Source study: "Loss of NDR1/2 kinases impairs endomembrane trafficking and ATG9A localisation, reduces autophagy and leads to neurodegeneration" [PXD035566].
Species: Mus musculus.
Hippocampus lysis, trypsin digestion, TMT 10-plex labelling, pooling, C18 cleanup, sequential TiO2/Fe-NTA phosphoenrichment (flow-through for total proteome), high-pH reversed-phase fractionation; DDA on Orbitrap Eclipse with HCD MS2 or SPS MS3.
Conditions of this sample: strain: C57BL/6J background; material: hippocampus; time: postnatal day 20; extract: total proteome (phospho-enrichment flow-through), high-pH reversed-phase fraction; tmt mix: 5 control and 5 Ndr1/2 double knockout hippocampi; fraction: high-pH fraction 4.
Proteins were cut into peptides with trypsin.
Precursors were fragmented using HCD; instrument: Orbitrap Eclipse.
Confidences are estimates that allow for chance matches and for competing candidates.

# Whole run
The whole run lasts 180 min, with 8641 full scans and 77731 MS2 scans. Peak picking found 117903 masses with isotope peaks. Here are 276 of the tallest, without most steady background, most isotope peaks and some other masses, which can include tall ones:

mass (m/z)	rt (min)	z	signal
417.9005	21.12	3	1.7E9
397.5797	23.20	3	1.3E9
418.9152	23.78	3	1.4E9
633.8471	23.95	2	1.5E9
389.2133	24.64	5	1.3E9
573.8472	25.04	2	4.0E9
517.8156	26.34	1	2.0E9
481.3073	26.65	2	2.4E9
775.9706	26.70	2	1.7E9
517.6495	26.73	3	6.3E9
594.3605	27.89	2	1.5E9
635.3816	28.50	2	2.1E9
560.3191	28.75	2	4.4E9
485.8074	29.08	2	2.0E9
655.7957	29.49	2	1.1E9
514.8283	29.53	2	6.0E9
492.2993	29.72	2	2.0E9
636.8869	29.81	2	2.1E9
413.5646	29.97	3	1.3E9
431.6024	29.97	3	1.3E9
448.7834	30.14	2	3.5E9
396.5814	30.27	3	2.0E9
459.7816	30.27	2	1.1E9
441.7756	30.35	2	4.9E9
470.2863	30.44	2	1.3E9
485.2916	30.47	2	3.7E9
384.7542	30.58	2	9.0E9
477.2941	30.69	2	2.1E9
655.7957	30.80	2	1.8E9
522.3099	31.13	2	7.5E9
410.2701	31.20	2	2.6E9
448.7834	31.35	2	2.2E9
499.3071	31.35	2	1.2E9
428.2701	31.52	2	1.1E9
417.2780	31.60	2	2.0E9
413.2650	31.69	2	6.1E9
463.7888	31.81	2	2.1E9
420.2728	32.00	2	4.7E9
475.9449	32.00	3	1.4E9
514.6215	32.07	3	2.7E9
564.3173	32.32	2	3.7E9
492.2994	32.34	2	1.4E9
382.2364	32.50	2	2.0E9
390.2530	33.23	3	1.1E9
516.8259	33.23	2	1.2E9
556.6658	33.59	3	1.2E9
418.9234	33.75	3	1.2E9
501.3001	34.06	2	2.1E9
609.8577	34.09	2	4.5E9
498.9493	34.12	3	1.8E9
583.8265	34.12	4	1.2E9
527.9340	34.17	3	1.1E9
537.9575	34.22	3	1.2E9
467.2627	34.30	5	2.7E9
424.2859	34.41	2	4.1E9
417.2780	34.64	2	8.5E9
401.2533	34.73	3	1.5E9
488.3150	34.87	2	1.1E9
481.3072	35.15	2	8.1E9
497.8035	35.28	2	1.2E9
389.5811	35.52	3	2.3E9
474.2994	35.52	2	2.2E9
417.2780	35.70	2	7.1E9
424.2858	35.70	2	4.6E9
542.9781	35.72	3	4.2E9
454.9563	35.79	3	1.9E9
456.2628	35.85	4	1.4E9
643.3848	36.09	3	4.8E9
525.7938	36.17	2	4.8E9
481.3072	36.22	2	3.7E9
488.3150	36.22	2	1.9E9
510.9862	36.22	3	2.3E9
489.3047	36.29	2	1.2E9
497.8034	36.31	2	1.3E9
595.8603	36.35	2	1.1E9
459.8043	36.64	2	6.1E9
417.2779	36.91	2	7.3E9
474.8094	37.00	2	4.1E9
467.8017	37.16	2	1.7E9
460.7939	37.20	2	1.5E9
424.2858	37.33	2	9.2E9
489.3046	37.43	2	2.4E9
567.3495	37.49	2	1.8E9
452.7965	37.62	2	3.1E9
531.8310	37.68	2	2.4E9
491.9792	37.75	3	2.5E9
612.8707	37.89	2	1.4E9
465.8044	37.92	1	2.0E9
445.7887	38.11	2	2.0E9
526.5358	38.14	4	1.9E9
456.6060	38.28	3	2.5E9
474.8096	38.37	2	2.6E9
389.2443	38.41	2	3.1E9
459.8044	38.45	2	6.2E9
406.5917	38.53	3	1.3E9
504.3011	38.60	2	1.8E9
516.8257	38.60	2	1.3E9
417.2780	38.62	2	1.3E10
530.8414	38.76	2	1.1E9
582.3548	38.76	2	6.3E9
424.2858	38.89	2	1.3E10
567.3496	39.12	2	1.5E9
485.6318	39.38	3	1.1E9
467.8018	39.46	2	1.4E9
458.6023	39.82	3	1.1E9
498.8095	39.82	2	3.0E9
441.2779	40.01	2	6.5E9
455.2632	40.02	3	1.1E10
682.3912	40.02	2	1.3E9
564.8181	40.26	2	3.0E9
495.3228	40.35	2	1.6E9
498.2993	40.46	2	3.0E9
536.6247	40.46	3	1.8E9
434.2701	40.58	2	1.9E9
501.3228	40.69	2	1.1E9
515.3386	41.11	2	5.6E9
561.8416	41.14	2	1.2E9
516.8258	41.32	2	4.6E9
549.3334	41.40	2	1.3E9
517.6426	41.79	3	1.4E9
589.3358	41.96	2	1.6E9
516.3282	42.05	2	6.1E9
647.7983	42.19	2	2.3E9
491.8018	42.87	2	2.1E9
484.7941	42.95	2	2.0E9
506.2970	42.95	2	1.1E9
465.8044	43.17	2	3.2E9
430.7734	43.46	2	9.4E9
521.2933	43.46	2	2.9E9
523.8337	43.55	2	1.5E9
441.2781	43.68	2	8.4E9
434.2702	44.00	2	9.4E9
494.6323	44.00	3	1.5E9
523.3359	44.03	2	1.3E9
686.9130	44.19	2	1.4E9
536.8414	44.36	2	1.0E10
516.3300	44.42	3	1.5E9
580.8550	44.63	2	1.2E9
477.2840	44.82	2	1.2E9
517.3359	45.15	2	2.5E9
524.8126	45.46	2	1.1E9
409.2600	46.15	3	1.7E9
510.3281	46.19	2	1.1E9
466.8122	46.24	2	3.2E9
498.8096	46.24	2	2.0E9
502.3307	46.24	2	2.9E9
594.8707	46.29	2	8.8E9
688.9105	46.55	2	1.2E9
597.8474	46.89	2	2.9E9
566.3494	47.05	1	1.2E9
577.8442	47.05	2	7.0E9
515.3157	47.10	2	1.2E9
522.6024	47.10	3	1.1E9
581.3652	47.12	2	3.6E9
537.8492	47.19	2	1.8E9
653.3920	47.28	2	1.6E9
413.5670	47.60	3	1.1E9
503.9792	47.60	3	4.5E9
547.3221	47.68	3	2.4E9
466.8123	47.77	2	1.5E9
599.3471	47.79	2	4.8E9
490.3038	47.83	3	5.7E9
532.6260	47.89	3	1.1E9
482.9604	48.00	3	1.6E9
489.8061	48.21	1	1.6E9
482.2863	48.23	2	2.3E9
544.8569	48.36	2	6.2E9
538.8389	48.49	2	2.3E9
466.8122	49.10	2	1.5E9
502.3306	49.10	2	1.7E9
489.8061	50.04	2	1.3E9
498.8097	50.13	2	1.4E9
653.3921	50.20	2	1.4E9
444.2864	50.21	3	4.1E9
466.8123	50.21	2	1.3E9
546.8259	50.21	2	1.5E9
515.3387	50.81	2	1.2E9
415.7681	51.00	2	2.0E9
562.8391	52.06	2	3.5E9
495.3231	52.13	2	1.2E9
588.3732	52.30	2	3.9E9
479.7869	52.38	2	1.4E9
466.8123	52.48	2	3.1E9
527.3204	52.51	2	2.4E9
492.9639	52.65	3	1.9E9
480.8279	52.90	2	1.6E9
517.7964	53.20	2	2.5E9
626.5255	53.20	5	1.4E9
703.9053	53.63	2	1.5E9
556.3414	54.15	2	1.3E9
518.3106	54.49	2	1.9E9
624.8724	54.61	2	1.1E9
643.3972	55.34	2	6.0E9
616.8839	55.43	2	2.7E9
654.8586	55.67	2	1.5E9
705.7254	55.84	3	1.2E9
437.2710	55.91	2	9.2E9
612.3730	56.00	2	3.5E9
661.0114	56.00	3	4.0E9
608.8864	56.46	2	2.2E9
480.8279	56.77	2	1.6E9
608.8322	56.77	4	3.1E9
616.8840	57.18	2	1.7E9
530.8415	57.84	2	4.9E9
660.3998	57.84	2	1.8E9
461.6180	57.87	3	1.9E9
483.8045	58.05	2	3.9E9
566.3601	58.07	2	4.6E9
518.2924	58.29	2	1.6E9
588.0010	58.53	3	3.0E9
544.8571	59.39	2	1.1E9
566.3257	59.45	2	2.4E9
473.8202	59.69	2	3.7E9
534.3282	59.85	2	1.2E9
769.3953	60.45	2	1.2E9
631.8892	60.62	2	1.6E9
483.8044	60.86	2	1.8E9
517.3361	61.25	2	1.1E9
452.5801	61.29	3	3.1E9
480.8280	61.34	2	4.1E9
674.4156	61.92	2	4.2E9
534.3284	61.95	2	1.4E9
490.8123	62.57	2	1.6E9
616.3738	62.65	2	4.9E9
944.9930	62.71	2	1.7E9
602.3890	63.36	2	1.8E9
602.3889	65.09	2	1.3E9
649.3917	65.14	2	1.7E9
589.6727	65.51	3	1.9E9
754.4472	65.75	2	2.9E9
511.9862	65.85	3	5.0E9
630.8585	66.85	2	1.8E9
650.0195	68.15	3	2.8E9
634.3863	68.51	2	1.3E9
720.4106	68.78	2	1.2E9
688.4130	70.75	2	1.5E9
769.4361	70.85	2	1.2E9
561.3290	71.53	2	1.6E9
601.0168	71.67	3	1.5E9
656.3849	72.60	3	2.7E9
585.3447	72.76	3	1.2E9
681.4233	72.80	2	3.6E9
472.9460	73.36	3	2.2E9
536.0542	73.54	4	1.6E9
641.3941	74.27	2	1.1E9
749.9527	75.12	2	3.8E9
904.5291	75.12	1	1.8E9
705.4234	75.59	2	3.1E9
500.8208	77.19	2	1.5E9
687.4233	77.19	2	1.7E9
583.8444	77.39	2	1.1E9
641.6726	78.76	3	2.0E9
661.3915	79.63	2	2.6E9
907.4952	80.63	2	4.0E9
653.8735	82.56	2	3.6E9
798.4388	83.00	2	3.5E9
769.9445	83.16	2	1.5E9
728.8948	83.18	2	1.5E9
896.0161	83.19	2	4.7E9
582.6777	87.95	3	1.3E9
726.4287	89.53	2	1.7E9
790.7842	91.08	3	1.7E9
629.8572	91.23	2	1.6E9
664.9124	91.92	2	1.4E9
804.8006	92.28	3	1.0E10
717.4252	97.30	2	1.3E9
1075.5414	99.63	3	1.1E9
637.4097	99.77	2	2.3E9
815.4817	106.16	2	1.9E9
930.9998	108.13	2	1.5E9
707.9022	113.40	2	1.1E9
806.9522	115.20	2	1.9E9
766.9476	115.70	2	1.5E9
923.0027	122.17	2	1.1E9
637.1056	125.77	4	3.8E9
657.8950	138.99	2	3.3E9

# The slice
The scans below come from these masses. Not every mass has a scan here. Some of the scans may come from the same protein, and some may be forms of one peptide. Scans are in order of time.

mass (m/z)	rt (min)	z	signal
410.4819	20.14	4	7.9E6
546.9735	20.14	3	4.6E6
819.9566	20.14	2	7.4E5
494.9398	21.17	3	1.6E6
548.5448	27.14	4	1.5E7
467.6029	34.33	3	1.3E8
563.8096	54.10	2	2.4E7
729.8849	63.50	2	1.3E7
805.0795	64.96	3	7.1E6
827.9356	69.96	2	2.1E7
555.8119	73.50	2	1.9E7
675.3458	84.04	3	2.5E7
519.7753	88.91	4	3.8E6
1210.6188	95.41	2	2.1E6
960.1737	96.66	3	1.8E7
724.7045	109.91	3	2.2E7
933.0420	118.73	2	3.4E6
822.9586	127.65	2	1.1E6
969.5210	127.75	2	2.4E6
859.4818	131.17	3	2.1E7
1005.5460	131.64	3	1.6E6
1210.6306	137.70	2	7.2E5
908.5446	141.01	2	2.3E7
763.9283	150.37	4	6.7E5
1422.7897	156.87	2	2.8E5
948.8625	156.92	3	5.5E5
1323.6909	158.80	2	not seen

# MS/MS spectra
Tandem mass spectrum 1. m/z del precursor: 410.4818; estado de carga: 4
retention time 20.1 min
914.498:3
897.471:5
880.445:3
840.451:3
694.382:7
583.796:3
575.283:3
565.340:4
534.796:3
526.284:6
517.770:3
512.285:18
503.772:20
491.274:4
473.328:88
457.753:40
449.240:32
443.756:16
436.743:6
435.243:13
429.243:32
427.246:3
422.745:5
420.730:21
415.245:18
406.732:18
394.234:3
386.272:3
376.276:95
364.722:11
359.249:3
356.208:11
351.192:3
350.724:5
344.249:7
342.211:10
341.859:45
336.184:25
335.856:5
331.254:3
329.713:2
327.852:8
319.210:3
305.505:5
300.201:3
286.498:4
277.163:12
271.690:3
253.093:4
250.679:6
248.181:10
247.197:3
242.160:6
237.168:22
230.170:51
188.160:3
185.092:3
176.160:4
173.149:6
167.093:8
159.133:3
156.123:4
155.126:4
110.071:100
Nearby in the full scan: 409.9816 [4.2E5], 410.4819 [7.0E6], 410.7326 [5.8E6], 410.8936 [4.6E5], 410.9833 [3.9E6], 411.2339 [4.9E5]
First choice: (tmt)-RRGEEGHDPK(tmt), 99%
Fragment annotation: imm(H) at 110.071 | cleaved tag at 230.170 | y2^2 at 237.168 | int. HD at 253.093 | b2^2 at 271.690 | b5^3 at 286.498 | b3^2 at 300.201 | b6^3 at 305.505 | b7^3 at 351.192 | b4-NH3^2 at 356.208 | y1-NH3 at 359.249 | b4^2 at 364.722 | y1 at 376.276 | b1 at 386.272 | b5-NH3^2 at 420.730 | b5^2 at 429.243 | b6-NH3^2 at 449.240 | b6^2 at 457.753 | y2 at 473.328 | b7-NH3^2 at 517.770 | b7^2 at 526.284 | b8-NH3^2 at 575.283 | b8^2 at 583.796 | b5-NH3 at 840.451 | b6-NH3 at 897.471 | b6 at 914.498

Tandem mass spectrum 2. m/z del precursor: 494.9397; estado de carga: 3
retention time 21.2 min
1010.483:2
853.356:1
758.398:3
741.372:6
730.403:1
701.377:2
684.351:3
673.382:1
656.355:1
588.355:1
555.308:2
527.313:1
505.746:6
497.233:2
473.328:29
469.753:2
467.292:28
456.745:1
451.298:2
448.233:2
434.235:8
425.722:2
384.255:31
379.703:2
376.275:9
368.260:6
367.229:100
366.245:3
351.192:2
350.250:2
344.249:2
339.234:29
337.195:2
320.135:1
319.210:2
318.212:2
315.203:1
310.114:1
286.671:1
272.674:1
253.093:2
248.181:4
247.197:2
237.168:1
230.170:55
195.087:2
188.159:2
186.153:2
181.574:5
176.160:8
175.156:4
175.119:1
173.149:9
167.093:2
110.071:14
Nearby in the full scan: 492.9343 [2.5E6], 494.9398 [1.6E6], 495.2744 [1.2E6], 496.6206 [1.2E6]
Compared with scan 1, this peptide measures about 156.10 Da lighter. The peaks in common include scan 1's y1, y2 and y2^2. Moved by the same mass, divided by the ion's charge: scan 1's b4^2 to 286.671 (b3^2 here), b5^2 to 351.192 (b4^2 here), b6 to 758.398 (b5 here), b6^2 to 379.703 (b5^2 here), b7^2 to 448.233 (b6^2 here).
First choice: (tmt)-RGEEGHDPK(tmt), 99%
Fragment annotation: imm(H) at 110.071 | cleaved tag at 230.170 | y2^2 at 237.168 | b3^2 at 286.671 | int. GHD at 310.114 | b4^2 at 351.192 | y1 at 376.275 | b5^2 at 379.703 | b6^2 at 448.233 | y2 at 473.328 | b7-NH3^2 at 497.233 | b7^2 at 505.746 | b3-NH3 at 555.308 | y3 at 588.355 | a4 at 673.382 | b4-NH3 at 684.351 | b4 at 701.377 | a5 at 730.403 | b5-NH3 at 741.372 | b5 at 758.398 | b7 at 1010.483

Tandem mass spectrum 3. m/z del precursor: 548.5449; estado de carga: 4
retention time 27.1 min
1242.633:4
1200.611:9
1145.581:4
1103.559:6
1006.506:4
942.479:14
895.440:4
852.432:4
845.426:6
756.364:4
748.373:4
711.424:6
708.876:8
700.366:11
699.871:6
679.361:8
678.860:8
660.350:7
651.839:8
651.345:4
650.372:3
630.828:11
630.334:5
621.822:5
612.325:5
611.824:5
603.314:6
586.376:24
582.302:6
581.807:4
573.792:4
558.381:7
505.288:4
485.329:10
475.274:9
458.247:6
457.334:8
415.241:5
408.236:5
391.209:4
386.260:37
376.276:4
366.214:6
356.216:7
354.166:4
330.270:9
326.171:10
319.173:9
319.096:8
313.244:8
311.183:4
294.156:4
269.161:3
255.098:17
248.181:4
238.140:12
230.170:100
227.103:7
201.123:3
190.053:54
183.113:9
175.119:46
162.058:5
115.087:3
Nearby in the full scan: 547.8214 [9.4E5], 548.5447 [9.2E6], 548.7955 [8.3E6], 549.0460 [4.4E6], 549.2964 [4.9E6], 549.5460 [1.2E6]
First choice: (ac)-M(ox)EVK(tmt)PPPGRPQPDSGRR, 90%
Fragment annotation: a1 at 162.058 | y1 at 175.119 | b1 at 190.053 | cleaved tag at 230.170 | y4^2 at 238.140 | b2-CH4SO at 255.098 | int. PGR at 311.183 | b2 at 319.096 | b3-CH4SO at 354.166 | int. PPGR at 408.236 | y4-NH3 at 458.247 | y4 at 475.274 | int. PPPGR at 505.288 | int. EVK(tmt) at 586.376 | y11-NH3^2 at 603.314 | y11^2 at 611.824 | y11^2 iso1 at 612.325 | y12-H2O^2 at 651.345 | y12-NH3^2 at 651.839 | y12^2 at 660.350 | y13-H2O^2 at 699.871 | y13-NH3^2 at 700.366 | y13^2 at 708.876 | b4-CH4SO at 711.424 | y8-NH3 at 895.440

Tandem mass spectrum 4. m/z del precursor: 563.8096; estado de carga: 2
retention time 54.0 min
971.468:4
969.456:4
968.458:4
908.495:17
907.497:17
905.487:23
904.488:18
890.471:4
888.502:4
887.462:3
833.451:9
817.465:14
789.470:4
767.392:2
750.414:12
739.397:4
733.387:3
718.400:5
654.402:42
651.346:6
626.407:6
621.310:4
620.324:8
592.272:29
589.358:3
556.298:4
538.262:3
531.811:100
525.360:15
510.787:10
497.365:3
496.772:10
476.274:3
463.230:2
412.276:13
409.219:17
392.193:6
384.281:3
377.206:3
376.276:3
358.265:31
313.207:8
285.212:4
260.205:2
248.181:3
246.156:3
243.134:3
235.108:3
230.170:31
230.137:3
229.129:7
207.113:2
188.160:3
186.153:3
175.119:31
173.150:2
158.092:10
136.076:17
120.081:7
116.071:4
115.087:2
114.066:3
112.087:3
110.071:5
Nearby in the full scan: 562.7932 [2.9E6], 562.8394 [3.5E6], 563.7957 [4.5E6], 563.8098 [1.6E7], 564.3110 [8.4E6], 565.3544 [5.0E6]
First choice: (tmt)-M(ox)VLEYAR, 99%
Fragment annotation: imm(R-NH3) at 112.087 | imm(Y) at 136.076 | y1-NH3 at 158.092 | y1 at 175.119 | y2-NH3 at 229.129 | cleaved tag at 230.170 | y2 at 246.156 | b1 at 377.206 | y3-NH3 at 392.193 | y3 at 409.219 | b2-CH4SO at 412.276 | b2 at 476.274 | b3-CH4SO at 525.360 | p-CH4SO^2 at 531.811 | y4 at 538.262 | b3 at 589.358 | y5 at 651.346 | b4-CH4SO at 654.402 | b4 at 718.400 | y6-NH3 at 733.387 | y6 at 750.414 | b5-CH4SO at 817.465 | b6-CH4SO at 888.502

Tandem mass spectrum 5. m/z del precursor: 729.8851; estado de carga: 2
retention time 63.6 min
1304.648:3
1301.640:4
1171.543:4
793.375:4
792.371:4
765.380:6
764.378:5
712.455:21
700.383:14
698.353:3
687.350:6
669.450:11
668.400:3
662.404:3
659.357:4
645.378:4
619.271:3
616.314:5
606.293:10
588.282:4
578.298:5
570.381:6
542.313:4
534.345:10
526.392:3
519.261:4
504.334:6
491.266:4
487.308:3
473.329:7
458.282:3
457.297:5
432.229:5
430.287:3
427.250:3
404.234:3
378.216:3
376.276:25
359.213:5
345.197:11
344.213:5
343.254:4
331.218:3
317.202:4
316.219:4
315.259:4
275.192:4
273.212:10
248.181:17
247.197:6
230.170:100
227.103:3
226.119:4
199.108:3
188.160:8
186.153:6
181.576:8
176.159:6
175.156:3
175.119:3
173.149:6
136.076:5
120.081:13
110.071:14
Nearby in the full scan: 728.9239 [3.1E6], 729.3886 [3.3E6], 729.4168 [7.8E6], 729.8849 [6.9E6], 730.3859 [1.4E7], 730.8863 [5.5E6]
First choice: (tmt)-DSSSWYQK(tmt), 99%
Fragment annotation: imm(Y) at 136.076 | cleaved tag at 230.170 | a1 at 317.202 | b1 at 345.197 | y1 at 376.276 | a2 at 404.234 | b2 at 432.229 | y2-NH3 at 487.308 | a3 at 491.266 | y2 at 504.334 | b3 at 519.261 | a4 at 578.298 | b4-H2O at 588.282 | b4 at 606.293 | a5 at 764.378 | b5 at 792.371 | b5 iso1 at 793.375

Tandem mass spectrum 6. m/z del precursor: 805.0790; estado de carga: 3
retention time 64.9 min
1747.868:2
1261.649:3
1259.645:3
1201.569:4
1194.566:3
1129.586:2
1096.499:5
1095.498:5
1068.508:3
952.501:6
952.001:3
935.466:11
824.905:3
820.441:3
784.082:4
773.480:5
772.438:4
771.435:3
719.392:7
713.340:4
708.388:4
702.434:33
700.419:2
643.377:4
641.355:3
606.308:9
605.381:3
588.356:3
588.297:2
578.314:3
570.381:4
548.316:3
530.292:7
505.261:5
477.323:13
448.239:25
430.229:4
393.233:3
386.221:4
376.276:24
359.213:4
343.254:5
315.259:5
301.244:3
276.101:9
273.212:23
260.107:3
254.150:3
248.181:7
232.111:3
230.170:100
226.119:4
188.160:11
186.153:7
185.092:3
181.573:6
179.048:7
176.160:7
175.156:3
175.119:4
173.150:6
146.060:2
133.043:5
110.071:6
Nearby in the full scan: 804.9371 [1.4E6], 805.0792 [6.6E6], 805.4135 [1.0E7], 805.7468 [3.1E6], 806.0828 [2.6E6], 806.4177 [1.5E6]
First choice: (tmt)-W(diox)GTLTDC(cam)VVM(ox)RDPQTK(tmt), 90%
Fragment annotation: imm(C(cam)) at 133.043 | cleaved tag at 230.170 | y1 at 376.276 | b1 at 448.239 | y2 at 477.323 | b2 at 505.261 | a3 at 578.314 | b3-H2O at 588.297 | y3-NH3 at 588.356 | y3 at 605.381 | b3 at 606.308 | y4 at 702.434 | b4 at 719.392 | b5 at 820.441 | b6 at 935.466 | b7 at 1095.498 | b7 iso1 at 1096.499 | b8 at 1194.566

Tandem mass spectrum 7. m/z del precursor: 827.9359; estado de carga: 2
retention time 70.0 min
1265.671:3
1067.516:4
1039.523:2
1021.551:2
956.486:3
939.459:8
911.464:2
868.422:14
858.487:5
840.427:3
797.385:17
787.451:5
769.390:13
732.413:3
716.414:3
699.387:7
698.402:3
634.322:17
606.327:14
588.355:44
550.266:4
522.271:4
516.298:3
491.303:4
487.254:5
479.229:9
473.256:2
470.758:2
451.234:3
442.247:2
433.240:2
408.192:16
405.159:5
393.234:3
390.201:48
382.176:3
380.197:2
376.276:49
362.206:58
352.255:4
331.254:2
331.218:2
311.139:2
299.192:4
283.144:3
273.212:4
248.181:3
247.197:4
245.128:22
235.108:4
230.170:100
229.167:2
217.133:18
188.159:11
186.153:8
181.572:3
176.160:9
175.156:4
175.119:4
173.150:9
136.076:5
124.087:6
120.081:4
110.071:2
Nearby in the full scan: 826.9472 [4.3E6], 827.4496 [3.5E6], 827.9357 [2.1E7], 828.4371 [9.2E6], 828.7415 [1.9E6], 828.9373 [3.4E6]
First choice: (tmt)-C(cam)PFYAAQPDK(tmt), 99%
Fragment annotation: imm(F) at 120.081 | imm(Y) at 136.076 | int. PF-CO at 217.133 | cleaved tag at 230.170 | int. YA at 235.108 | int. PF at 245.128 | int. FY-CO at 283.144 | int. FY at 311.139 | a1 at 362.206 | y1 at 376.276 | int. FYA at 382.176 | b1 at 390.201 | int. PFY at 408.192 | int. PFYA at 479.229 | b2 at 487.254 | y2 at 491.303 | int. PFYAA at 550.266 | y3 at 588.355 | a3 at 606.327 | b3 at 634.322 | y4-H2O at 698.402 | y4-NH3 at 699.387 | y4 at 716.414 | a4 at 769.390 | y5 at 787.451 | b4 at 797.385 | a5 at 840.427 | y6 at 858.487 | b5 at 868.422 | a6 at 911.464 | b6 at 939.459 | y7 at 1021.551 | a7 at 1039.523 | b7 at 1067.516 | y9 at 1265.671

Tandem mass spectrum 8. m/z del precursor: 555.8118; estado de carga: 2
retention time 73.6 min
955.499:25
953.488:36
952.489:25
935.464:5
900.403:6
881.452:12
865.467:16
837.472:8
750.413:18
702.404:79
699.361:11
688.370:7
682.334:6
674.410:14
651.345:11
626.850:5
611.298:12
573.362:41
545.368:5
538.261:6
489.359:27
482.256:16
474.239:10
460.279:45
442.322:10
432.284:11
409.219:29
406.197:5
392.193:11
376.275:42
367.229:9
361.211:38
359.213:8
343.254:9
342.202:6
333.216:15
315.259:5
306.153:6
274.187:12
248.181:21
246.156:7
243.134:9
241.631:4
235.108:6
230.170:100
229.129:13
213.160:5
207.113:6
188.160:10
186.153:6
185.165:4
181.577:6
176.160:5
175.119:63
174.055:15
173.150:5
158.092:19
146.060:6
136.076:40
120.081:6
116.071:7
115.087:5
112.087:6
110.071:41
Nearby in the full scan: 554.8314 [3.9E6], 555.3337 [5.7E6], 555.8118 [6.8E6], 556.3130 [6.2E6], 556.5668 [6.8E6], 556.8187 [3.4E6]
Compared with scan 4, the neutral mass is about 16.00 Da lighter. Shared peaks include scan 4's y1, y2, y3, y4, y5 and y6. Moved by the same mass: that scan's b1 to 361.211, b2 to 460.279, b3 to 573.362, b4 to 702.404.
First choice: (tmt)-MVLEYAR, 99%
Fragment annotation: imm(R-NH3) at 112.087 | imm(Y) at 136.076 | y1-NH3 at 158.092 | y1 at 175.119 | int. VL-CO at 185.165 | int. YA-CO at 207.113 | int. VL at 213.160 | y2-NH3 at 229.129 | cleaved tag at 230.170 | int. YA at 235.108 | int. LE at 243.134 | y2 at 246.156 | a1 at 333.216 | int. VLE at 342.202 | b1 at 361.211 | y3-NH3 at 392.193 | int. LEY at 406.197 | y3 at 409.219 | a2 at 432.284 | b2 at 460.279 | y4 at 538.261 | a3 at 545.368 | b3 at 573.362 | y5 at 651.345 | a4 at 674.410 | b4 at 702.404 | y6 at 750.413 | a5 at 837.472 | b5 at 865.467

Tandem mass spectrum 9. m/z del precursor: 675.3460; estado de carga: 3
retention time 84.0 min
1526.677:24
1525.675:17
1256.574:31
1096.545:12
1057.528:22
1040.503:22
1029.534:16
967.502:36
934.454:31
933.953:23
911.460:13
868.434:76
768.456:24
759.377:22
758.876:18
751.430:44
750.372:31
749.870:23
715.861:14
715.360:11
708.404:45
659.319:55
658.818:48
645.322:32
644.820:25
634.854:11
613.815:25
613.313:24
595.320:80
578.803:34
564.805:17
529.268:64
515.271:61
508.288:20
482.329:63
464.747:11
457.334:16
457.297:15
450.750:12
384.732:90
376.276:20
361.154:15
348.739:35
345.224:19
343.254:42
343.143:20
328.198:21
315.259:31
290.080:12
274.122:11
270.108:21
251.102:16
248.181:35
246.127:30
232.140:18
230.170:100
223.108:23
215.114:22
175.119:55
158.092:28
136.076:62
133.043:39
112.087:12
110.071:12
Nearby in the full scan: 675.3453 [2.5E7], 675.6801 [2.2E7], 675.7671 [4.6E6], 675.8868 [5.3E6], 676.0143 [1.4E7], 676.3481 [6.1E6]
First choice: unidentified

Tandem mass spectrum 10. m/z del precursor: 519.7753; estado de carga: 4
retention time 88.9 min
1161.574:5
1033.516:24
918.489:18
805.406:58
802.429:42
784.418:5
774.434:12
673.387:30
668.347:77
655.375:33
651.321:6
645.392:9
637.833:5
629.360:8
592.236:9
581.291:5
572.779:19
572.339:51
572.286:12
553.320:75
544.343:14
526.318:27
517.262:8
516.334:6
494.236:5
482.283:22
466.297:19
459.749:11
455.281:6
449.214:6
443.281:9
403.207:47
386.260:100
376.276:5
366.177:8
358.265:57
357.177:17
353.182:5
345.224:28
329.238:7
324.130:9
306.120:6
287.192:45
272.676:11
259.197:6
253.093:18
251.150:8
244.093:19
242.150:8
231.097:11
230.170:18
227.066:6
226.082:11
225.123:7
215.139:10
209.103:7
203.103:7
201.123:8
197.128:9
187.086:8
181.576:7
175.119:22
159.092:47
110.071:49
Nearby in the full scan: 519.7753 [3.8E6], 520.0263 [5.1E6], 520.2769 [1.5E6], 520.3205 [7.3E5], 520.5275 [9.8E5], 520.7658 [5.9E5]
First choice: (tmt)-GVWTELQDIHDAHGLR, 99%
Fragment annotation: imm(H) at 110.071 | imm(W) at 159.092 | y1 at 175.119 | int. TE-CO at 203.103 | int. AH at 209.103 | cleaved tag at 230.170 | int. TE at 231.097 | int. LQ at 242.150 | int. QD at 244.093 | int. IH at 251.150 | int. HD at 253.093 | a1 at 259.197 | b1 at 287.192 | int. HDA at 324.130 | y3 at 345.224 | int. LQD at 357.177 | a2 at 358.265 | int. DIH at 366.177 | b2 at 386.260 | y7^2 at 403.207 | y8^2 at 459.749 | y4 at 482.283 | int. QDIH at 494.236 | y9^2 at 517.262 | a3 at 544.343 | y5 at 553.320 | y10-H2O^2 at 572.286 | b3 at 572.339 | y10-NH3^2 at 572.779 | y10^2 at 581.291 | y11^2 at 637.833 | a4 at 645.392 | y6-NH3 at 651.321 | b4-H2O at 655.375 | y6 at 668.347 | b4 at 673.387 | a5 at 774.434 | b5-H2O at 784.418 | b5 at 802.429 | y7 at 805.406 | y8 at 918.489 | y9 at 1033.516 | y10 at 1161.574

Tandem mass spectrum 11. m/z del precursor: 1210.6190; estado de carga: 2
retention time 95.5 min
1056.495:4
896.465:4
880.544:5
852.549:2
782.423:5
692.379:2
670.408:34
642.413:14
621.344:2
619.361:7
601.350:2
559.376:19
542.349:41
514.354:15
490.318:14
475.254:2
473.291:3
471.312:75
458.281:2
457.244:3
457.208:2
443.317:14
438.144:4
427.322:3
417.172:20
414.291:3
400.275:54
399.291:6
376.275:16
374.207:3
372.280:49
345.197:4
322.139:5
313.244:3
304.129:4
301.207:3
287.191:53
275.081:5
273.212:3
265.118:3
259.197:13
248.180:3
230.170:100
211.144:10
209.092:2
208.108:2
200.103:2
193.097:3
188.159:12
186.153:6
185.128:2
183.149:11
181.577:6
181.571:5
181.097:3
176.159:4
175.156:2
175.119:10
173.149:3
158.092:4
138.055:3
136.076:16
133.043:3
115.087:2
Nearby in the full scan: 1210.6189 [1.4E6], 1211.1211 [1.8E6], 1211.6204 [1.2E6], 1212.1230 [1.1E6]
First choice: (tmt)-GIAAQPLYTGYC(cam)NYENK(tmt), 99%
Fragment annotation: imm(C(cam)) at 133.043 | imm(Y) at 136.076 | int. PL-CO at 183.149 | int. IA at 185.128 | int. AQ at 200.103 | int. PL at 211.144 | cleaved tag at 230.170 | a1 at 259.197 | int. YT at 265.118 | int. C(cam)N at 275.081 | b1 at 287.191 | int. YTG-H2O at 304.129 | int. YTG at 322.139 | a2 at 372.280 | int. PLY at 374.207 | y1 at 376.275 | b2 at 400.275 | int. YC(cam)N at 438.144 | a3 at 443.317 | b3 at 471.312 | y2-NH3 at 473.291 | int. PLYT at 475.254 | y2 at 490.318 | a4 at 514.354 | b4 at 542.349 | y3-H2O at 601.350 | y3 at 619.361 | a5 at 642.413 | b5 at 670.408 | y4 at 782.423 | a7 at 852.549 | b7 at 880.544 | y5 at 896.465 | y6 at 1056.495

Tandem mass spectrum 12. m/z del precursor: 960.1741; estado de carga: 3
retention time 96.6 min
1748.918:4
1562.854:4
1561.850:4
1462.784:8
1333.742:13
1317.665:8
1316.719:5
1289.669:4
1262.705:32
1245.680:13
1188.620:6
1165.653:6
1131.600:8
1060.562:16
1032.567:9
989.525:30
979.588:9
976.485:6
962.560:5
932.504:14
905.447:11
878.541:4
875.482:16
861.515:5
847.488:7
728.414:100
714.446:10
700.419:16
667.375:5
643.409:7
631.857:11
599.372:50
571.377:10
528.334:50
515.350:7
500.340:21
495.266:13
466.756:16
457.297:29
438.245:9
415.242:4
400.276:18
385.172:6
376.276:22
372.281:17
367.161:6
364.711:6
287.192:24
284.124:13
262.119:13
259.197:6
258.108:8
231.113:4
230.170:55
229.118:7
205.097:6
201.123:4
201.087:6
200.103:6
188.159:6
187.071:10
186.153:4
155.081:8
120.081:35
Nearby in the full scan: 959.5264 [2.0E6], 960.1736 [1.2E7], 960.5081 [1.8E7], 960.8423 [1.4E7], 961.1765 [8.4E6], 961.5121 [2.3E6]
First choice: (tmt)-GLGAAEFGGAAGEVEAPGETFAQRK(tmt), 99%
Fragment annotation: imm(F) at 120.081 | int. PG at 155.081 | int. GE at 187.071 | int. AQ at 200.103 | int. AE at 201.087 | int. EV-CO at 201.123 | int. FG at 205.097 | int. EV at 229.118 | cleaved tag at 230.170 | int. AGE at 258.108 | a1 at 259.197 | int. FGG at 262.119 | int. PGE at 284.124 | b1 at 287.192 | a2 at 372.281 | y1 at 376.276 | int. PGET at 385.172 | b2 at 400.276 | b3 at 457.297 | a4 at 500.340 | y2-NH3 at 515.350 | b4 at 528.334 | a5 at 571.377 | b5 at 599.372 | y9^2 at 631.857 | y3-NH3 at 643.409 | y10^2 at 667.375 | a6 at 700.419 | y4-NH3 at 714.446 | b6 at 728.414 | a7 at 847.488 | y5-NH3 at 861.515 | b7 at 875.482 | y5 at 878.541 | b8 at 932.504 | y6-NH3 at 962.560 | y6 at 979.588 | b9 at 989.525 | a10 at 1032.567 | b10 at 1060.562 | b11 at 1131.600 | y8 at 1165.653 | b12 at 1188.620 | y9-NH3 at 1245.680 | y9 at 1262.705 | a13 at 1289.669 | y10-NH3 at 1316.719 | b13 at 1317.665 | y10 at 1333.742 | y11 at 1462.784 | y12 at 1561.850 | y12 iso1 at 1562.854

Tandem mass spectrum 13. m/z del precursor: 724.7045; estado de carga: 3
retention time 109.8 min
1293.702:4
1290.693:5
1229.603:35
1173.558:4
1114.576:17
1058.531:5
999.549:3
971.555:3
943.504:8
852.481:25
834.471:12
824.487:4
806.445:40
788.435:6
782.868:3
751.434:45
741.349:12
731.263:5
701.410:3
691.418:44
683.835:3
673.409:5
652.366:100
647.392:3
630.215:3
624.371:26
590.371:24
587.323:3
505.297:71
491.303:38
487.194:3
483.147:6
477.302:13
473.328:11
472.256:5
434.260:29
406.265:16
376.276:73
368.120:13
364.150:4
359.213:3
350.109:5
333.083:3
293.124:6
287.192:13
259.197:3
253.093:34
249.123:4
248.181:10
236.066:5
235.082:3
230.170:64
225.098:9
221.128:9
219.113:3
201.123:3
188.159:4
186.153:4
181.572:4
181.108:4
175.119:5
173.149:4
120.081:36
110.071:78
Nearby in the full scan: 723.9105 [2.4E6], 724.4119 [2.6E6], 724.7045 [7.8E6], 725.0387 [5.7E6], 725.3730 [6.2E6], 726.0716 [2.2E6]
First choice: (tmt)-GFAFVTFDDHDTVDK(tmt), 99%
Fragment annotation: imm(H) at 110.071 | imm(F) at 120.081 | int. VT at 201.123 | int. FA at 219.113 | int. TF-CO at 221.128 | int. DH-CO at 225.098 | cleaved tag at 230.170 | int. TF at 249.123 | int. DH at 253.093 | a1 at 259.197 | b1 at 287.192 | int. TFD at 364.150 | int. DDH at 368.120 | y1 at 376.276 | a2 at 406.265 | b2 at 434.260 | y6^2 at 472.256 | a3 at 477.302 | int. DDHD at 483.147 | y2 at 491.303 | b3 at 505.297 | y3 at 590.371 | a4 at 624.371 | b4 at 652.366 | y4-H2O at 673.409 | b10^2 at 683.835 | y4 at 691.418 | b11^2 at 741.349 | b5 at 751.434 | b12-H2O^2 at 782.868 | y5-H2O at 788.435 | y5 at 806.445 | a6 at 824.487 | b6-H2O at 834.471 | b6 at 852.481 | y6 at 943.504 | a7 at 971.555 | b7 at 999.549 | y7 at 1058.531 | b8 at 1114.576 | y8 at 1173.558 | b9 at 1229.603

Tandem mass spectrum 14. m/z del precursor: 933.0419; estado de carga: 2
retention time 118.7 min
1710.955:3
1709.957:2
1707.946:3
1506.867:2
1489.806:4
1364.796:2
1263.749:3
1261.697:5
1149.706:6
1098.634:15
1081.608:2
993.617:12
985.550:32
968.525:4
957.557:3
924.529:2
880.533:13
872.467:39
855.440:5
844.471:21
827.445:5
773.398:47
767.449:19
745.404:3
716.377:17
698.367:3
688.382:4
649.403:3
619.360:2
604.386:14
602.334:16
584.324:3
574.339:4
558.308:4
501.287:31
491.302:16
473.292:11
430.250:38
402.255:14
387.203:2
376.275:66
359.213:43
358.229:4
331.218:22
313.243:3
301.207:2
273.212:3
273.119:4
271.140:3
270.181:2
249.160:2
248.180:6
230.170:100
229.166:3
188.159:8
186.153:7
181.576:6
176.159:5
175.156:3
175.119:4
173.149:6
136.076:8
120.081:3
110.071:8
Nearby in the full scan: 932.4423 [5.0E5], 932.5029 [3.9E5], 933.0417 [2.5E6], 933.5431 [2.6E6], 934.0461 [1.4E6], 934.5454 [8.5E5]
First choice: (tmt)-EAATNGVLLYLDK(tmt), 99%
Fragment annotation: imm(Y) at 136.076 | cleaved tag at 230.170 | int. GVL at 270.181 | int. NGV at 271.140 | int. TNG at 273.119 | a1 at 331.218 | b1 at 359.213 | y1 at 376.275 | a2 at 402.255 | b2 at 430.250 | a3 at 473.292 | y2 at 491.302 | b3 at 501.287 | a4 at 574.339 | b4-H2O at 584.324 | b4 at 602.334 | y3 at 604.386 | a5 at 688.382 | b5-H2O at 698.367 | b5 at 716.377 | a6 at 745.404 | y4 at 767.449 | b6 at 773.398 | a7 at 844.471 | b7-NH3 at 855.440 | b7 at 872.467 | y5 at 880.533 | p-NH3^2 at 924.529 | a8 at 957.557 | b8-NH3 at 968.525 | b8 at 985.550 | y6 at 993.617 | b9-NH3 at 1081.608 | b9 at 1098.634 | y8 at 1149.706 | b10 at 1261.697 | y9 at 1263.749 | y10 at 1364.796 | b12 at 1489.806 | y12 at 1506.867

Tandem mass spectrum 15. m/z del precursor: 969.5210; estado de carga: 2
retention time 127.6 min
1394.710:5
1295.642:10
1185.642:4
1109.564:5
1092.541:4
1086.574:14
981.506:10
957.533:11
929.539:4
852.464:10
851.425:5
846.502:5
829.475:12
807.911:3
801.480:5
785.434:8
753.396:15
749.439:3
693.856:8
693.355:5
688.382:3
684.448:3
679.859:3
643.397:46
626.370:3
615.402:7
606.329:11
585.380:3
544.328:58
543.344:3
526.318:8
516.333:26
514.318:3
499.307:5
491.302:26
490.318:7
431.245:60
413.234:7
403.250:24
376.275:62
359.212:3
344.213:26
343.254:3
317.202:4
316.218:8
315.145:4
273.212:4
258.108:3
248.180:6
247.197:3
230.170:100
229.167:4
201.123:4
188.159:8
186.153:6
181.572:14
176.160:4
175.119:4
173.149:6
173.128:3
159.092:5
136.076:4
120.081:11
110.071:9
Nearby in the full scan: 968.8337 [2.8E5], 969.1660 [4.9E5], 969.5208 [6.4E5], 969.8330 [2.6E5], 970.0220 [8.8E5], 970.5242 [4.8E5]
First choice: (tmt)-NSIVWQEVFDDK(tmt), 99%
Fragment annotation: imm(F) at 120.081 | imm(W) at 159.092 | int. SI-CO at 173.128 | int. SI at 201.123 | cleaved tag at 230.170 | int. QE at 258.108 | int. WQ at 315.145 | a1 at 316.218 | b1 at 344.213 | y1 at 376.275 | a2 at 403.250 | b2-H2O at 413.234 | b2 at 431.245 | y2 at 491.302 | a3 at 516.333 | b3-H2O at 526.318 | b3 at 544.328 | y3 at 606.329 | a4 at 615.402 | b4-NH3 at 626.370 | b4 at 643.397 | y4 at 753.396 | a5 at 801.480 | b5 at 829.475 | y5 at 852.464 | a6 at 929.539 | b6 at 957.533 | y6 at 981.506 | b7 at 1086.574 | y7-NH3 at 1092.541 | y7 at 1109.564 | b8 at 1185.642 | y8 at 1295.642 | y9 at 1394.710

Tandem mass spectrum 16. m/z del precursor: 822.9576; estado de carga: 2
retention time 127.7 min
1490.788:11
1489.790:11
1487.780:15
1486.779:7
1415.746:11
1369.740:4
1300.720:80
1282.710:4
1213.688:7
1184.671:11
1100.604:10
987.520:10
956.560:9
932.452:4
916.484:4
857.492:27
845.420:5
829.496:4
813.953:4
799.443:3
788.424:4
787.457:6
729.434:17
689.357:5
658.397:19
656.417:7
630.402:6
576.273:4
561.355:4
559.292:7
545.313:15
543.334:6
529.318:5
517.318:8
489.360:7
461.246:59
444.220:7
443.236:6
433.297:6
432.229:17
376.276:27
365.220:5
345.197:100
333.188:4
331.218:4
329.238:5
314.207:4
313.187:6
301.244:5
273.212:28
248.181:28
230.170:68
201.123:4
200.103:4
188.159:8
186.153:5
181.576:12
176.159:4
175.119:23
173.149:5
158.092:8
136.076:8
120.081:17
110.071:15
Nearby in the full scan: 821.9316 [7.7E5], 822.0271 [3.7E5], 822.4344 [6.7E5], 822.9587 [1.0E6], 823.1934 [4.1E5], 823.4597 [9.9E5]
First choice: (tmt)-N(deam)SILAQVLDQSAR, 99%
Fragment annotation: y1-NH3 at 158.092 | y1 at 175.119 | int. AQ at 200.103 | int. SI at 201.123 | cleaved tag at 230.170 | int. LAQ at 313.187 | int. SIL at 314.207 | y3 at 333.188 | b1 at 345.197 | b2 at 432.229 | y4-H2O at 443.236 | y4-NH3 at 444.220 | y4 at 461.246 | a3 at 517.318 | b3 at 545.313 | y5 at 576.273 | a4 at 630.402 | b4 at 658.397 | y6 at 689.357 | b5 at 729.434 | y7 at 788.424 | p-H2O^2 at 813.953 | a6 at 829.496 | b6 at 857.492 | y8 at 916.484 | b7 at 956.560 | y9 at 987.520 | y10 at 1100.604 | b9 at 1184.671 | y11 at 1213.688 | y12-H2O at 1282.710 | y12 at 1300.720

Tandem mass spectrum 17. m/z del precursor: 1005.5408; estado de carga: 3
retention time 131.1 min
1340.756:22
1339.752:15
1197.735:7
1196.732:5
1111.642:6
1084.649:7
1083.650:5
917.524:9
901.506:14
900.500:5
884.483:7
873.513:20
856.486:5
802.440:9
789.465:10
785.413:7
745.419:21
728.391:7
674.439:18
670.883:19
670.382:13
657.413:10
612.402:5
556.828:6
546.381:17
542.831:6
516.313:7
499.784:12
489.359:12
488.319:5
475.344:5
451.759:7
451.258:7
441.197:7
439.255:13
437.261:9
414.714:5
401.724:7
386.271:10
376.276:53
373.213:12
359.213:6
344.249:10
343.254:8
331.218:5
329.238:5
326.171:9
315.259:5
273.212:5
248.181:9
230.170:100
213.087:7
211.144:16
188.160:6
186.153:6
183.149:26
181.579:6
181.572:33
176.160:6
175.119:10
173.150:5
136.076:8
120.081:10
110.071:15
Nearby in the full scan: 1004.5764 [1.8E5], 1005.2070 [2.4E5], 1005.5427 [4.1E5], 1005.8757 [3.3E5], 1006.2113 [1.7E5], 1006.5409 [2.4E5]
First choice: (tmt)-RFPDGVPLLDPIDDM(ox)GIQDQGLK(tmt) picked at isotope +1, 95%
Fragment annotation: imm(F) at 120.081 | cleaved tag at 230.170 | int. LDP at 326.171 | b4^2 at 373.213 | y1 at 376.276 | b1 at 386.271 | b5^2 at 401.724 | int. PLLD at 439.255 | int. DPID at 441.197 | b6^2 at 451.258 | b6^2 iso1 at 451.759 | y2 at 489.359 | b7^2 at 499.784 | b2-NH3 at 516.313 | y3 at 546.381 | y4-NH3 at 657.413 | b10^2 at 670.382 | b10^2 iso1 at 670.883 | y4 at 674.439 | b4-NH3 at 728.391 | b4 at 745.419 | b5-NH3 at 785.413 | y5 at 789.465 | b5 at 802.440 | a6 at 873.513 | b6-NH3 at 884.483 | y6-NH3 at 900.500 | b6 at 901.506 | y6 at 917.524 | a8 at 1083.650 | a8 iso1 at 1084.649 | b8 at 1111.642 | b10 at 1339.752 | b10 iso1 at 1340.756

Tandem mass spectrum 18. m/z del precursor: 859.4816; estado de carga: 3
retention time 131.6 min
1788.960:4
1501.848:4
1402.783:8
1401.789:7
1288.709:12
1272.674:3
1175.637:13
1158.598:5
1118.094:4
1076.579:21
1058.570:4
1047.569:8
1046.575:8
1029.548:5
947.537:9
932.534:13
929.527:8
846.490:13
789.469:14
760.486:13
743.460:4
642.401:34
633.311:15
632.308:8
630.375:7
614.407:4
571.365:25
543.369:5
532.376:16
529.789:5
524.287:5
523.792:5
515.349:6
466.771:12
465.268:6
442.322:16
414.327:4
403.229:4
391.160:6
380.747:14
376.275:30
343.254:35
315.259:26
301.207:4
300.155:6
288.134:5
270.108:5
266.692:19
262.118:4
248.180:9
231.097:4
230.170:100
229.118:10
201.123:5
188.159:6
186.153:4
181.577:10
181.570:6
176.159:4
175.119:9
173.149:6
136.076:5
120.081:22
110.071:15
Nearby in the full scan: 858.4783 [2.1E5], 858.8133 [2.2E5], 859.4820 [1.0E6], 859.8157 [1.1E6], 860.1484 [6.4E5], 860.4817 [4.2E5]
First choice: (tmt)-IVEAFGTEVLLENGDIDRK(tmt), 99%
Fragment annotation: imm(F) at 120.081 | int. VE-CO at 201.123 | int. VE at 229.118 | cleaved tag at 230.170 | int. TE at 231.097 | y2^2 at 266.692 | int. VEA at 300.155 | a1 at 315.259 | b1 at 343.254 | y1 at 376.275 | y4^2 at 380.747 | a2 at 414.327 | b2 at 442.322 | y6^2 at 466.771 | y2-NH3 at 515.349 | y7^2 at 523.792 | y2 at 532.376 | a3 at 543.369 | b3 at 571.365 | a4 at 614.407 | y3-NH3 at 630.375 | b4 at 642.401 | y4-NH3 at 743.460 | y4 at 760.486 | b5 at 789.469 | b6 at 846.490 | b7-H2O at 929.527 | y6 at 932.534 | b7 at 947.537 | y7-NH3 at 1029.548 | y7 at 1046.575 | b8-H2O at 1058.570 | b8 at 1076.579 | y8-NH3 at 1158.598 | y9 at 1288.709 | y10 at 1401.789 | y10 iso1 at 1402.783

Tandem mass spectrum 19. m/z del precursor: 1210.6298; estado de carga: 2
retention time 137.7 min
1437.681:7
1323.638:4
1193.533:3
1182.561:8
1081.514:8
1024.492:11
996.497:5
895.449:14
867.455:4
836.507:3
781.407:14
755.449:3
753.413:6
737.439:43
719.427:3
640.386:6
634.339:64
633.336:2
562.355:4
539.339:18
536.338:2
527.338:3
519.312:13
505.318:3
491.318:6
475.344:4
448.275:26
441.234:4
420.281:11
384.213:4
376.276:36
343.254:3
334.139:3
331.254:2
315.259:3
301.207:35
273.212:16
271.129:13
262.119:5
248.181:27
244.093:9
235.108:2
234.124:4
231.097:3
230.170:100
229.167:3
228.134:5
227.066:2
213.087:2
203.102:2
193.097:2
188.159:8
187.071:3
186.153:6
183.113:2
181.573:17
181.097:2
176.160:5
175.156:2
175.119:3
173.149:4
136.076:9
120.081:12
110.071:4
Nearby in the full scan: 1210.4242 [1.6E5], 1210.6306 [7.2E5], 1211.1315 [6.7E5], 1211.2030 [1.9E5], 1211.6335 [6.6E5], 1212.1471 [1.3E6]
First choice: (tmt)-AFADFNEGEINFVPTYK(tmt), 99%
Fragment annotation: imm(F) at 120.081 | imm(Y) at 136.076 | int. AD at 187.071 | int. IN at 228.134 | cleaved tag at 230.170 | int. FN-CO at 234.124 | int. NE at 244.093 | int. FN at 262.119 | a1 at 273.212 | b1 at 301.207 | int. FAD at 334.139 | y1 at 376.276 | a2 at 420.281 | b2 at 448.275 | a3 at 491.318 | b3 at 519.312 | y2 at 539.339 | b4 at 634.339 | y3 at 640.386 | y4-H2O at 719.427 | y4 at 737.439 | a5 at 753.413 | b5 at 781.407 | y5 at 836.507 | a6 at 867.455 | b6 at 895.449 | a7 at 996.497 | b7 at 1024.492 | b8 at 1081.514 | b9-NH3 at 1193.533 | b10 at 1323.638 | b11 at 1437.681

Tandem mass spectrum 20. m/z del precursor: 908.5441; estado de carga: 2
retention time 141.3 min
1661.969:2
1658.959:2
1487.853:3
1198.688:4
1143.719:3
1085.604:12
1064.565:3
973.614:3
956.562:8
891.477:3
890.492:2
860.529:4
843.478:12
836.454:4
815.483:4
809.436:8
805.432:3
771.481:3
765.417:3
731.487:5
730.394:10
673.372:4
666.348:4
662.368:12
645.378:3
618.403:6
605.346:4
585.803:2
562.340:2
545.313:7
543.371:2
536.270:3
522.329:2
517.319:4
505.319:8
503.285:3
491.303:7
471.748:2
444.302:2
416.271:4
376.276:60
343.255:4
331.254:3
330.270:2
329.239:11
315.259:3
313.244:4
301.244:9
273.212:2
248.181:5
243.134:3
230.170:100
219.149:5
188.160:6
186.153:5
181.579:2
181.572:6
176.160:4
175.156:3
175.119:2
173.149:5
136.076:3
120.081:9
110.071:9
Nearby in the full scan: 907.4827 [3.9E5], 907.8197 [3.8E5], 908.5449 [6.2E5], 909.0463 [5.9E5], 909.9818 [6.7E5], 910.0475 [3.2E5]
First choice: (tmt)-VSEQGLIEILEK(tmt), 99%
Fragment annotation: cleaved tag at 230.170 | a1 at 301.244 | b1 at 329.239 | y1 at 376.276 | b2 at 416.271 | y2 at 505.319 | a3 at 517.319 | b3 at 545.313 | y3 at 618.403 | a4 at 645.378 | b4 at 673.372 | b5 at 730.394 | y4 at 731.487 | a6 at 815.483 | b6 at 843.478 | y5 at 860.529 | b7 at 956.562 | y6 at 973.614 | b8 at 1085.604 | y8 at 1143.719 | b9 at 1198.688 | y11 at 1487.853

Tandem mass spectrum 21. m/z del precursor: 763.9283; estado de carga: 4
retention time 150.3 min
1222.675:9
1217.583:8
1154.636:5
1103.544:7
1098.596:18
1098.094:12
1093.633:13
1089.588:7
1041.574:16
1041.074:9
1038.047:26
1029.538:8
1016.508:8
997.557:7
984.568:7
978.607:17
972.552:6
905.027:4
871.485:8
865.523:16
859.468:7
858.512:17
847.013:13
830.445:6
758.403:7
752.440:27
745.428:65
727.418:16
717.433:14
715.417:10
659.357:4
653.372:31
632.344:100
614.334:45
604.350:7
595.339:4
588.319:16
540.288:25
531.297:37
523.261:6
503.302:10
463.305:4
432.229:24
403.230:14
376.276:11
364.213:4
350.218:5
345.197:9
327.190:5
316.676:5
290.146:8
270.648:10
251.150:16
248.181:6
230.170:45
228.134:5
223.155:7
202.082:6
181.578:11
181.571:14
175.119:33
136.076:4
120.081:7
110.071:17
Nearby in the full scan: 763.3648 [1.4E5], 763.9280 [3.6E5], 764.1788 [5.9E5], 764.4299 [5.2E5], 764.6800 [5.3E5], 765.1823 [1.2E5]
First choice: (tmt)-DSVTILNSGEDK(tmt)IEDILVLHLDR, 99%
Fragment annotation: imm(H) at 110.071 | y1 at 175.119 | int. NS at 202.082 | int. LH-CO at 223.155 | int. LN at 228.134 | cleaved tag at 230.170 | int. LH at 251.150 | y4^2 at 270.648 | y2 at 290.146 | y5^2 at 327.190 | b1 at 345.197 | int. VLH at 350.218 | y3 at 403.230 | b2 at 432.229 | int. LVLH at 463.305 | a3 at 503.302 | y4-NH3 at 523.261 | b3 at 531.297 | y4 at 540.288 | a4 at 604.350 | b4-H2O at 614.334 | b4 at 632.344 | y5 at 653.372 | int. GEDK(tmt) at 659.357 | int. EDK(tmt)I at 715.417 | a5 at 717.433 | b5-H2O at 727.418 | b5 at 745.428 | y6 at 752.440 | y12^2 at 847.013 | b6 at 858.512 | b12^2 at 859.468 | y7 at 865.523 | b7 at 972.552 | y8 at 978.607 | y15^2 at 997.557 | b15-NH3^2 at 1029.538 | b15^2 at 1038.047 | y16^2 at 1041.074 | b8-H2O at 1041.574 | y17-NH3^2 at 1089.588 | y9 at 1093.633 | y17^2 at 1098.094 | b9-H2O at 1098.596 | y18^2 at 1154.636 | y10 at 1222.675

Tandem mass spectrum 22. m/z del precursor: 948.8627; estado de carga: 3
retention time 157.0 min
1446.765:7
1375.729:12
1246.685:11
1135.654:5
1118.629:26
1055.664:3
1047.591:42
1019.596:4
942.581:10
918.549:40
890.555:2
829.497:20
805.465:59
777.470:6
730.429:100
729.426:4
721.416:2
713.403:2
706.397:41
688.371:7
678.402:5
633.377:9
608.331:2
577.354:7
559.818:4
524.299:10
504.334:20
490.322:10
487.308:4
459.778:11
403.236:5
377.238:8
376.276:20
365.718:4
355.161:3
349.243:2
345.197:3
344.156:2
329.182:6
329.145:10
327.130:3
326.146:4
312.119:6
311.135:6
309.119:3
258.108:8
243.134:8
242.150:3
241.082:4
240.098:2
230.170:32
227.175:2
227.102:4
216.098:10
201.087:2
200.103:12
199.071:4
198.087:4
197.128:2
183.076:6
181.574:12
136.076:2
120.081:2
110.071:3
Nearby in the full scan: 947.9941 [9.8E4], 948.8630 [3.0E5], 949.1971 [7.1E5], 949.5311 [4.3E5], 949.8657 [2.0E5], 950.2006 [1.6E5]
First choice: (tmt)-FLSEVLEAQEAQSQLLVPEQK(tmt), 99%
Fragment annotation: imm(F) at 120.081 | int. EA-H2O at 183.076 | int. VP at 197.128 | int. QS-H2O at 198.087 | int. AQ at 200.103 | int. EA at 201.087 | int. QS at 216.098 | int. PE at 227.102 | int. LL at 227.175 | cleaved tag at 230.170 | int. QE-H2O at 240.098 | int. QL at 242.150 | int. LE at 243.134 | int. QE at 258.108 | int. EAQ-H2O at 311.135 | int. QSQ-H2O at 326.146 | int. EAQ at 329.145 | int. SQL at 329.182 | int. QSQ at 344.156 | a1 at 349.243 | int. PEQ at 355.161 | y4^2 at 365.718 | y1 at 376.276 | b1 at 377.238 | y2-NH3 at 487.308 | b2 at 490.322 | y2 at 504.334 | b3 at 577.354 | y3 at 633.377 | a4 at 678.402 | b4 at 706.397 | y4-NH3 at 713.403 | y4 at 730.429 | a5 at 777.470 | b5 at 805.465 | y5 at 829.497 | a6 at 890.555 | b6 at 918.549 | y6 at 942.581 | a7 at 1019.596 | b7 at 1047.591 | y7 at 1055.664 | b8 at 1118.629 | b9 at 1246.685 | b10 at 1375.729 | b11 at 1446.765

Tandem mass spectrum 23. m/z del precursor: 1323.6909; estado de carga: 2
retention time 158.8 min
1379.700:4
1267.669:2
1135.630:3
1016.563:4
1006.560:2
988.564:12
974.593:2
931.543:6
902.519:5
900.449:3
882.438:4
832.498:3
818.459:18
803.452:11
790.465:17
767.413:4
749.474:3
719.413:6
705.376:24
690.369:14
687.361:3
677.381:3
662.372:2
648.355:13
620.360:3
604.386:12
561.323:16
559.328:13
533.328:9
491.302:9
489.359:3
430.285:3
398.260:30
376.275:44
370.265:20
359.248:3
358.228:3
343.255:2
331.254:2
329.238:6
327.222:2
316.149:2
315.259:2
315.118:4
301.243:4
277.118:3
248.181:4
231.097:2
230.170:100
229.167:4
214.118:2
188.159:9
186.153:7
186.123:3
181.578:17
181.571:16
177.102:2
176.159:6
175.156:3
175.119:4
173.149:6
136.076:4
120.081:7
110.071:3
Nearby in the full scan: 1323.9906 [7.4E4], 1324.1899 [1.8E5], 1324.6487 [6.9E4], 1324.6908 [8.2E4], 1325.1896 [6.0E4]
First choice: (tmt)-PAYSGLLGFEDNFSSLDLDK(tmt), 99%
Fragment annotation: imm(F) at 120.081 | imm(Y) at 136.076 | cleaved tag at 230.170 | int. FE at 277.118 | int. SLD at 316.149 | b1 at 327.222 | y1-NH3 at 359.248 | a2 at 370.265 | y1 at 376.275 | b2 at 398.260 | y2 at 491.302 | a3 at 533.328 | b3 at 561.323 | y3 at 604.386 | a4 at 620.360 | b4 at 648.355 | a5 at 677.381 | b5-H2O at 687.361 | b5 at 705.376 | y4 at 719.413 | a6 at 790.465 | b6 at 818.459 | y5 at 832.498 | b7 at 931.543 | b8 at 988.564 | y7 at 1006.560 | b9 at 1135.630 | y9 at 1267.669 | b11 at 1379.700

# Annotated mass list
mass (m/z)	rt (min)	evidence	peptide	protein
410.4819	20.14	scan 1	(tmt)-RRGEEGHDPK(tmt)	Hnrnpa3
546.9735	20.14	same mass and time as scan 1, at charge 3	(tmt)-RRGEEGHDPK(tmt)	Hnrnpa3
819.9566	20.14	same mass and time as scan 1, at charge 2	(tmt)-RRGEEGHDPK(tmt)	Hnrnpa3
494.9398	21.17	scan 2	(tmt)-RGEEGHDPK(tmt)	Hnrnpa3
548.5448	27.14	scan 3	(ac)-M(ox)EVK(tmt)PPPGRPQPDSGRR	Hnrnpa3
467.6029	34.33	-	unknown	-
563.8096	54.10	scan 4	(tmt)-M(ox)VLEYAR	Hexb
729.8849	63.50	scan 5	(tmt)-DSSSWYQK(tmt)	Ocrl
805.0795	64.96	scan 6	(tmt)-W(diox)GTLTDC(cam)VVM(ox)RDPQTK(tmt)	Hnrnpa3
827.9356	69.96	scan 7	(tmt)-C(cam)PFYAAQPDK(tmt)	Hmox2
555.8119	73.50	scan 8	(tmt)-MVLEYAR	Hexb
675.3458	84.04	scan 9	unknown	-
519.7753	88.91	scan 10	(tmt)-GVWTELQDIHDAHGLR	Aftph
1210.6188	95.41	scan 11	(tmt)-GIAAQPLYTGYC(cam)NYENK(tmt)	Hexb
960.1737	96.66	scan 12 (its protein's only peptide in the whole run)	(tmt)-GLGAAEFGGAAGEVEAPGETFAQRK(tmt)	Polr2m (rests on one peptide)
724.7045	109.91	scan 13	(tmt)-GFAFVTFDDHDTVDK(tmt)	Hnrnpa3
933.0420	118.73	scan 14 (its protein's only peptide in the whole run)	(tmt)-EAATNGVLLYLDK(tmt)	Cbln4 (rests on one peptide)
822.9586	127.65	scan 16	(tmt)-N(deam)SILAQVLDQSAR	Pdcd5
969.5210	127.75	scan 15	(tmt)-NSIVWQEVFDDK(tmt)	Hexb
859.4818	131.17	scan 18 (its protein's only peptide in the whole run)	(tmt)-IVEAFGTEVLLENGDIDRK(tmt)	Dcakd (rests on one peptide)
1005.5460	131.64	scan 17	(tmt)-RFPDGVPLLDPIDDM(ox)GIQDQGLK(tmt) picked at isotope +1	Mtrex
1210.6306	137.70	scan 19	(tmt)-AFADFNEGEINFVPTYK(tmt)	Ocrl
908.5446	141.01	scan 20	(tmt)-VSEQGLIEILEK(tmt)	Pdcd5
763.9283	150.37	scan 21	(tmt)-DSVTILNSGEDK(tmt)IEDILVLHLDR	Ocrl
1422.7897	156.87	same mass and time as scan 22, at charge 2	(tmt)-FLSEVLEAQEAQSQLLVPEQK(tmt)	Ocrl
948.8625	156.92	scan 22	(tmt)-FLSEVLEAQEAQSQLLVPEQK(tmt)	Ocrl
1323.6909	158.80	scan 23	(tmt)-PAYSGLLGFEDNFSSLDLDK(tmt)	Ocrl

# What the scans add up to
- Scans 1, 2, 3, 6 and 13: 5 peptides of Heterogeneous nuclear ribonucleoprotein A3 (Hnrnpa3, Q8BG05). These scans cover residues 1-17, 20-29, 58-73 and 168-182 of its 379 residues.
- Scans 4, 8, 11 and 15: 3 peptides of Beta-hexosaminidase subunit beta (Hexb, P20060). These scans cover residues 252-258, 380-391 and 519-535 of its 536 residues.
- Scans 5, 19, 21, 22 and 23: 5 peptides of Inositol polyphosphate 5-phosphatase OCRL (Ocrl, Q6NVF0). These scans cover residues 107-135, 142-161, 461-477 and 640-662 of its 900 residues.
- Scans 16 and 20: 2 peptides of Programmed cell death protein 5 (Pdcd5, P56812). These scans cover residues 41-53 and 87-98 of its 126 residues.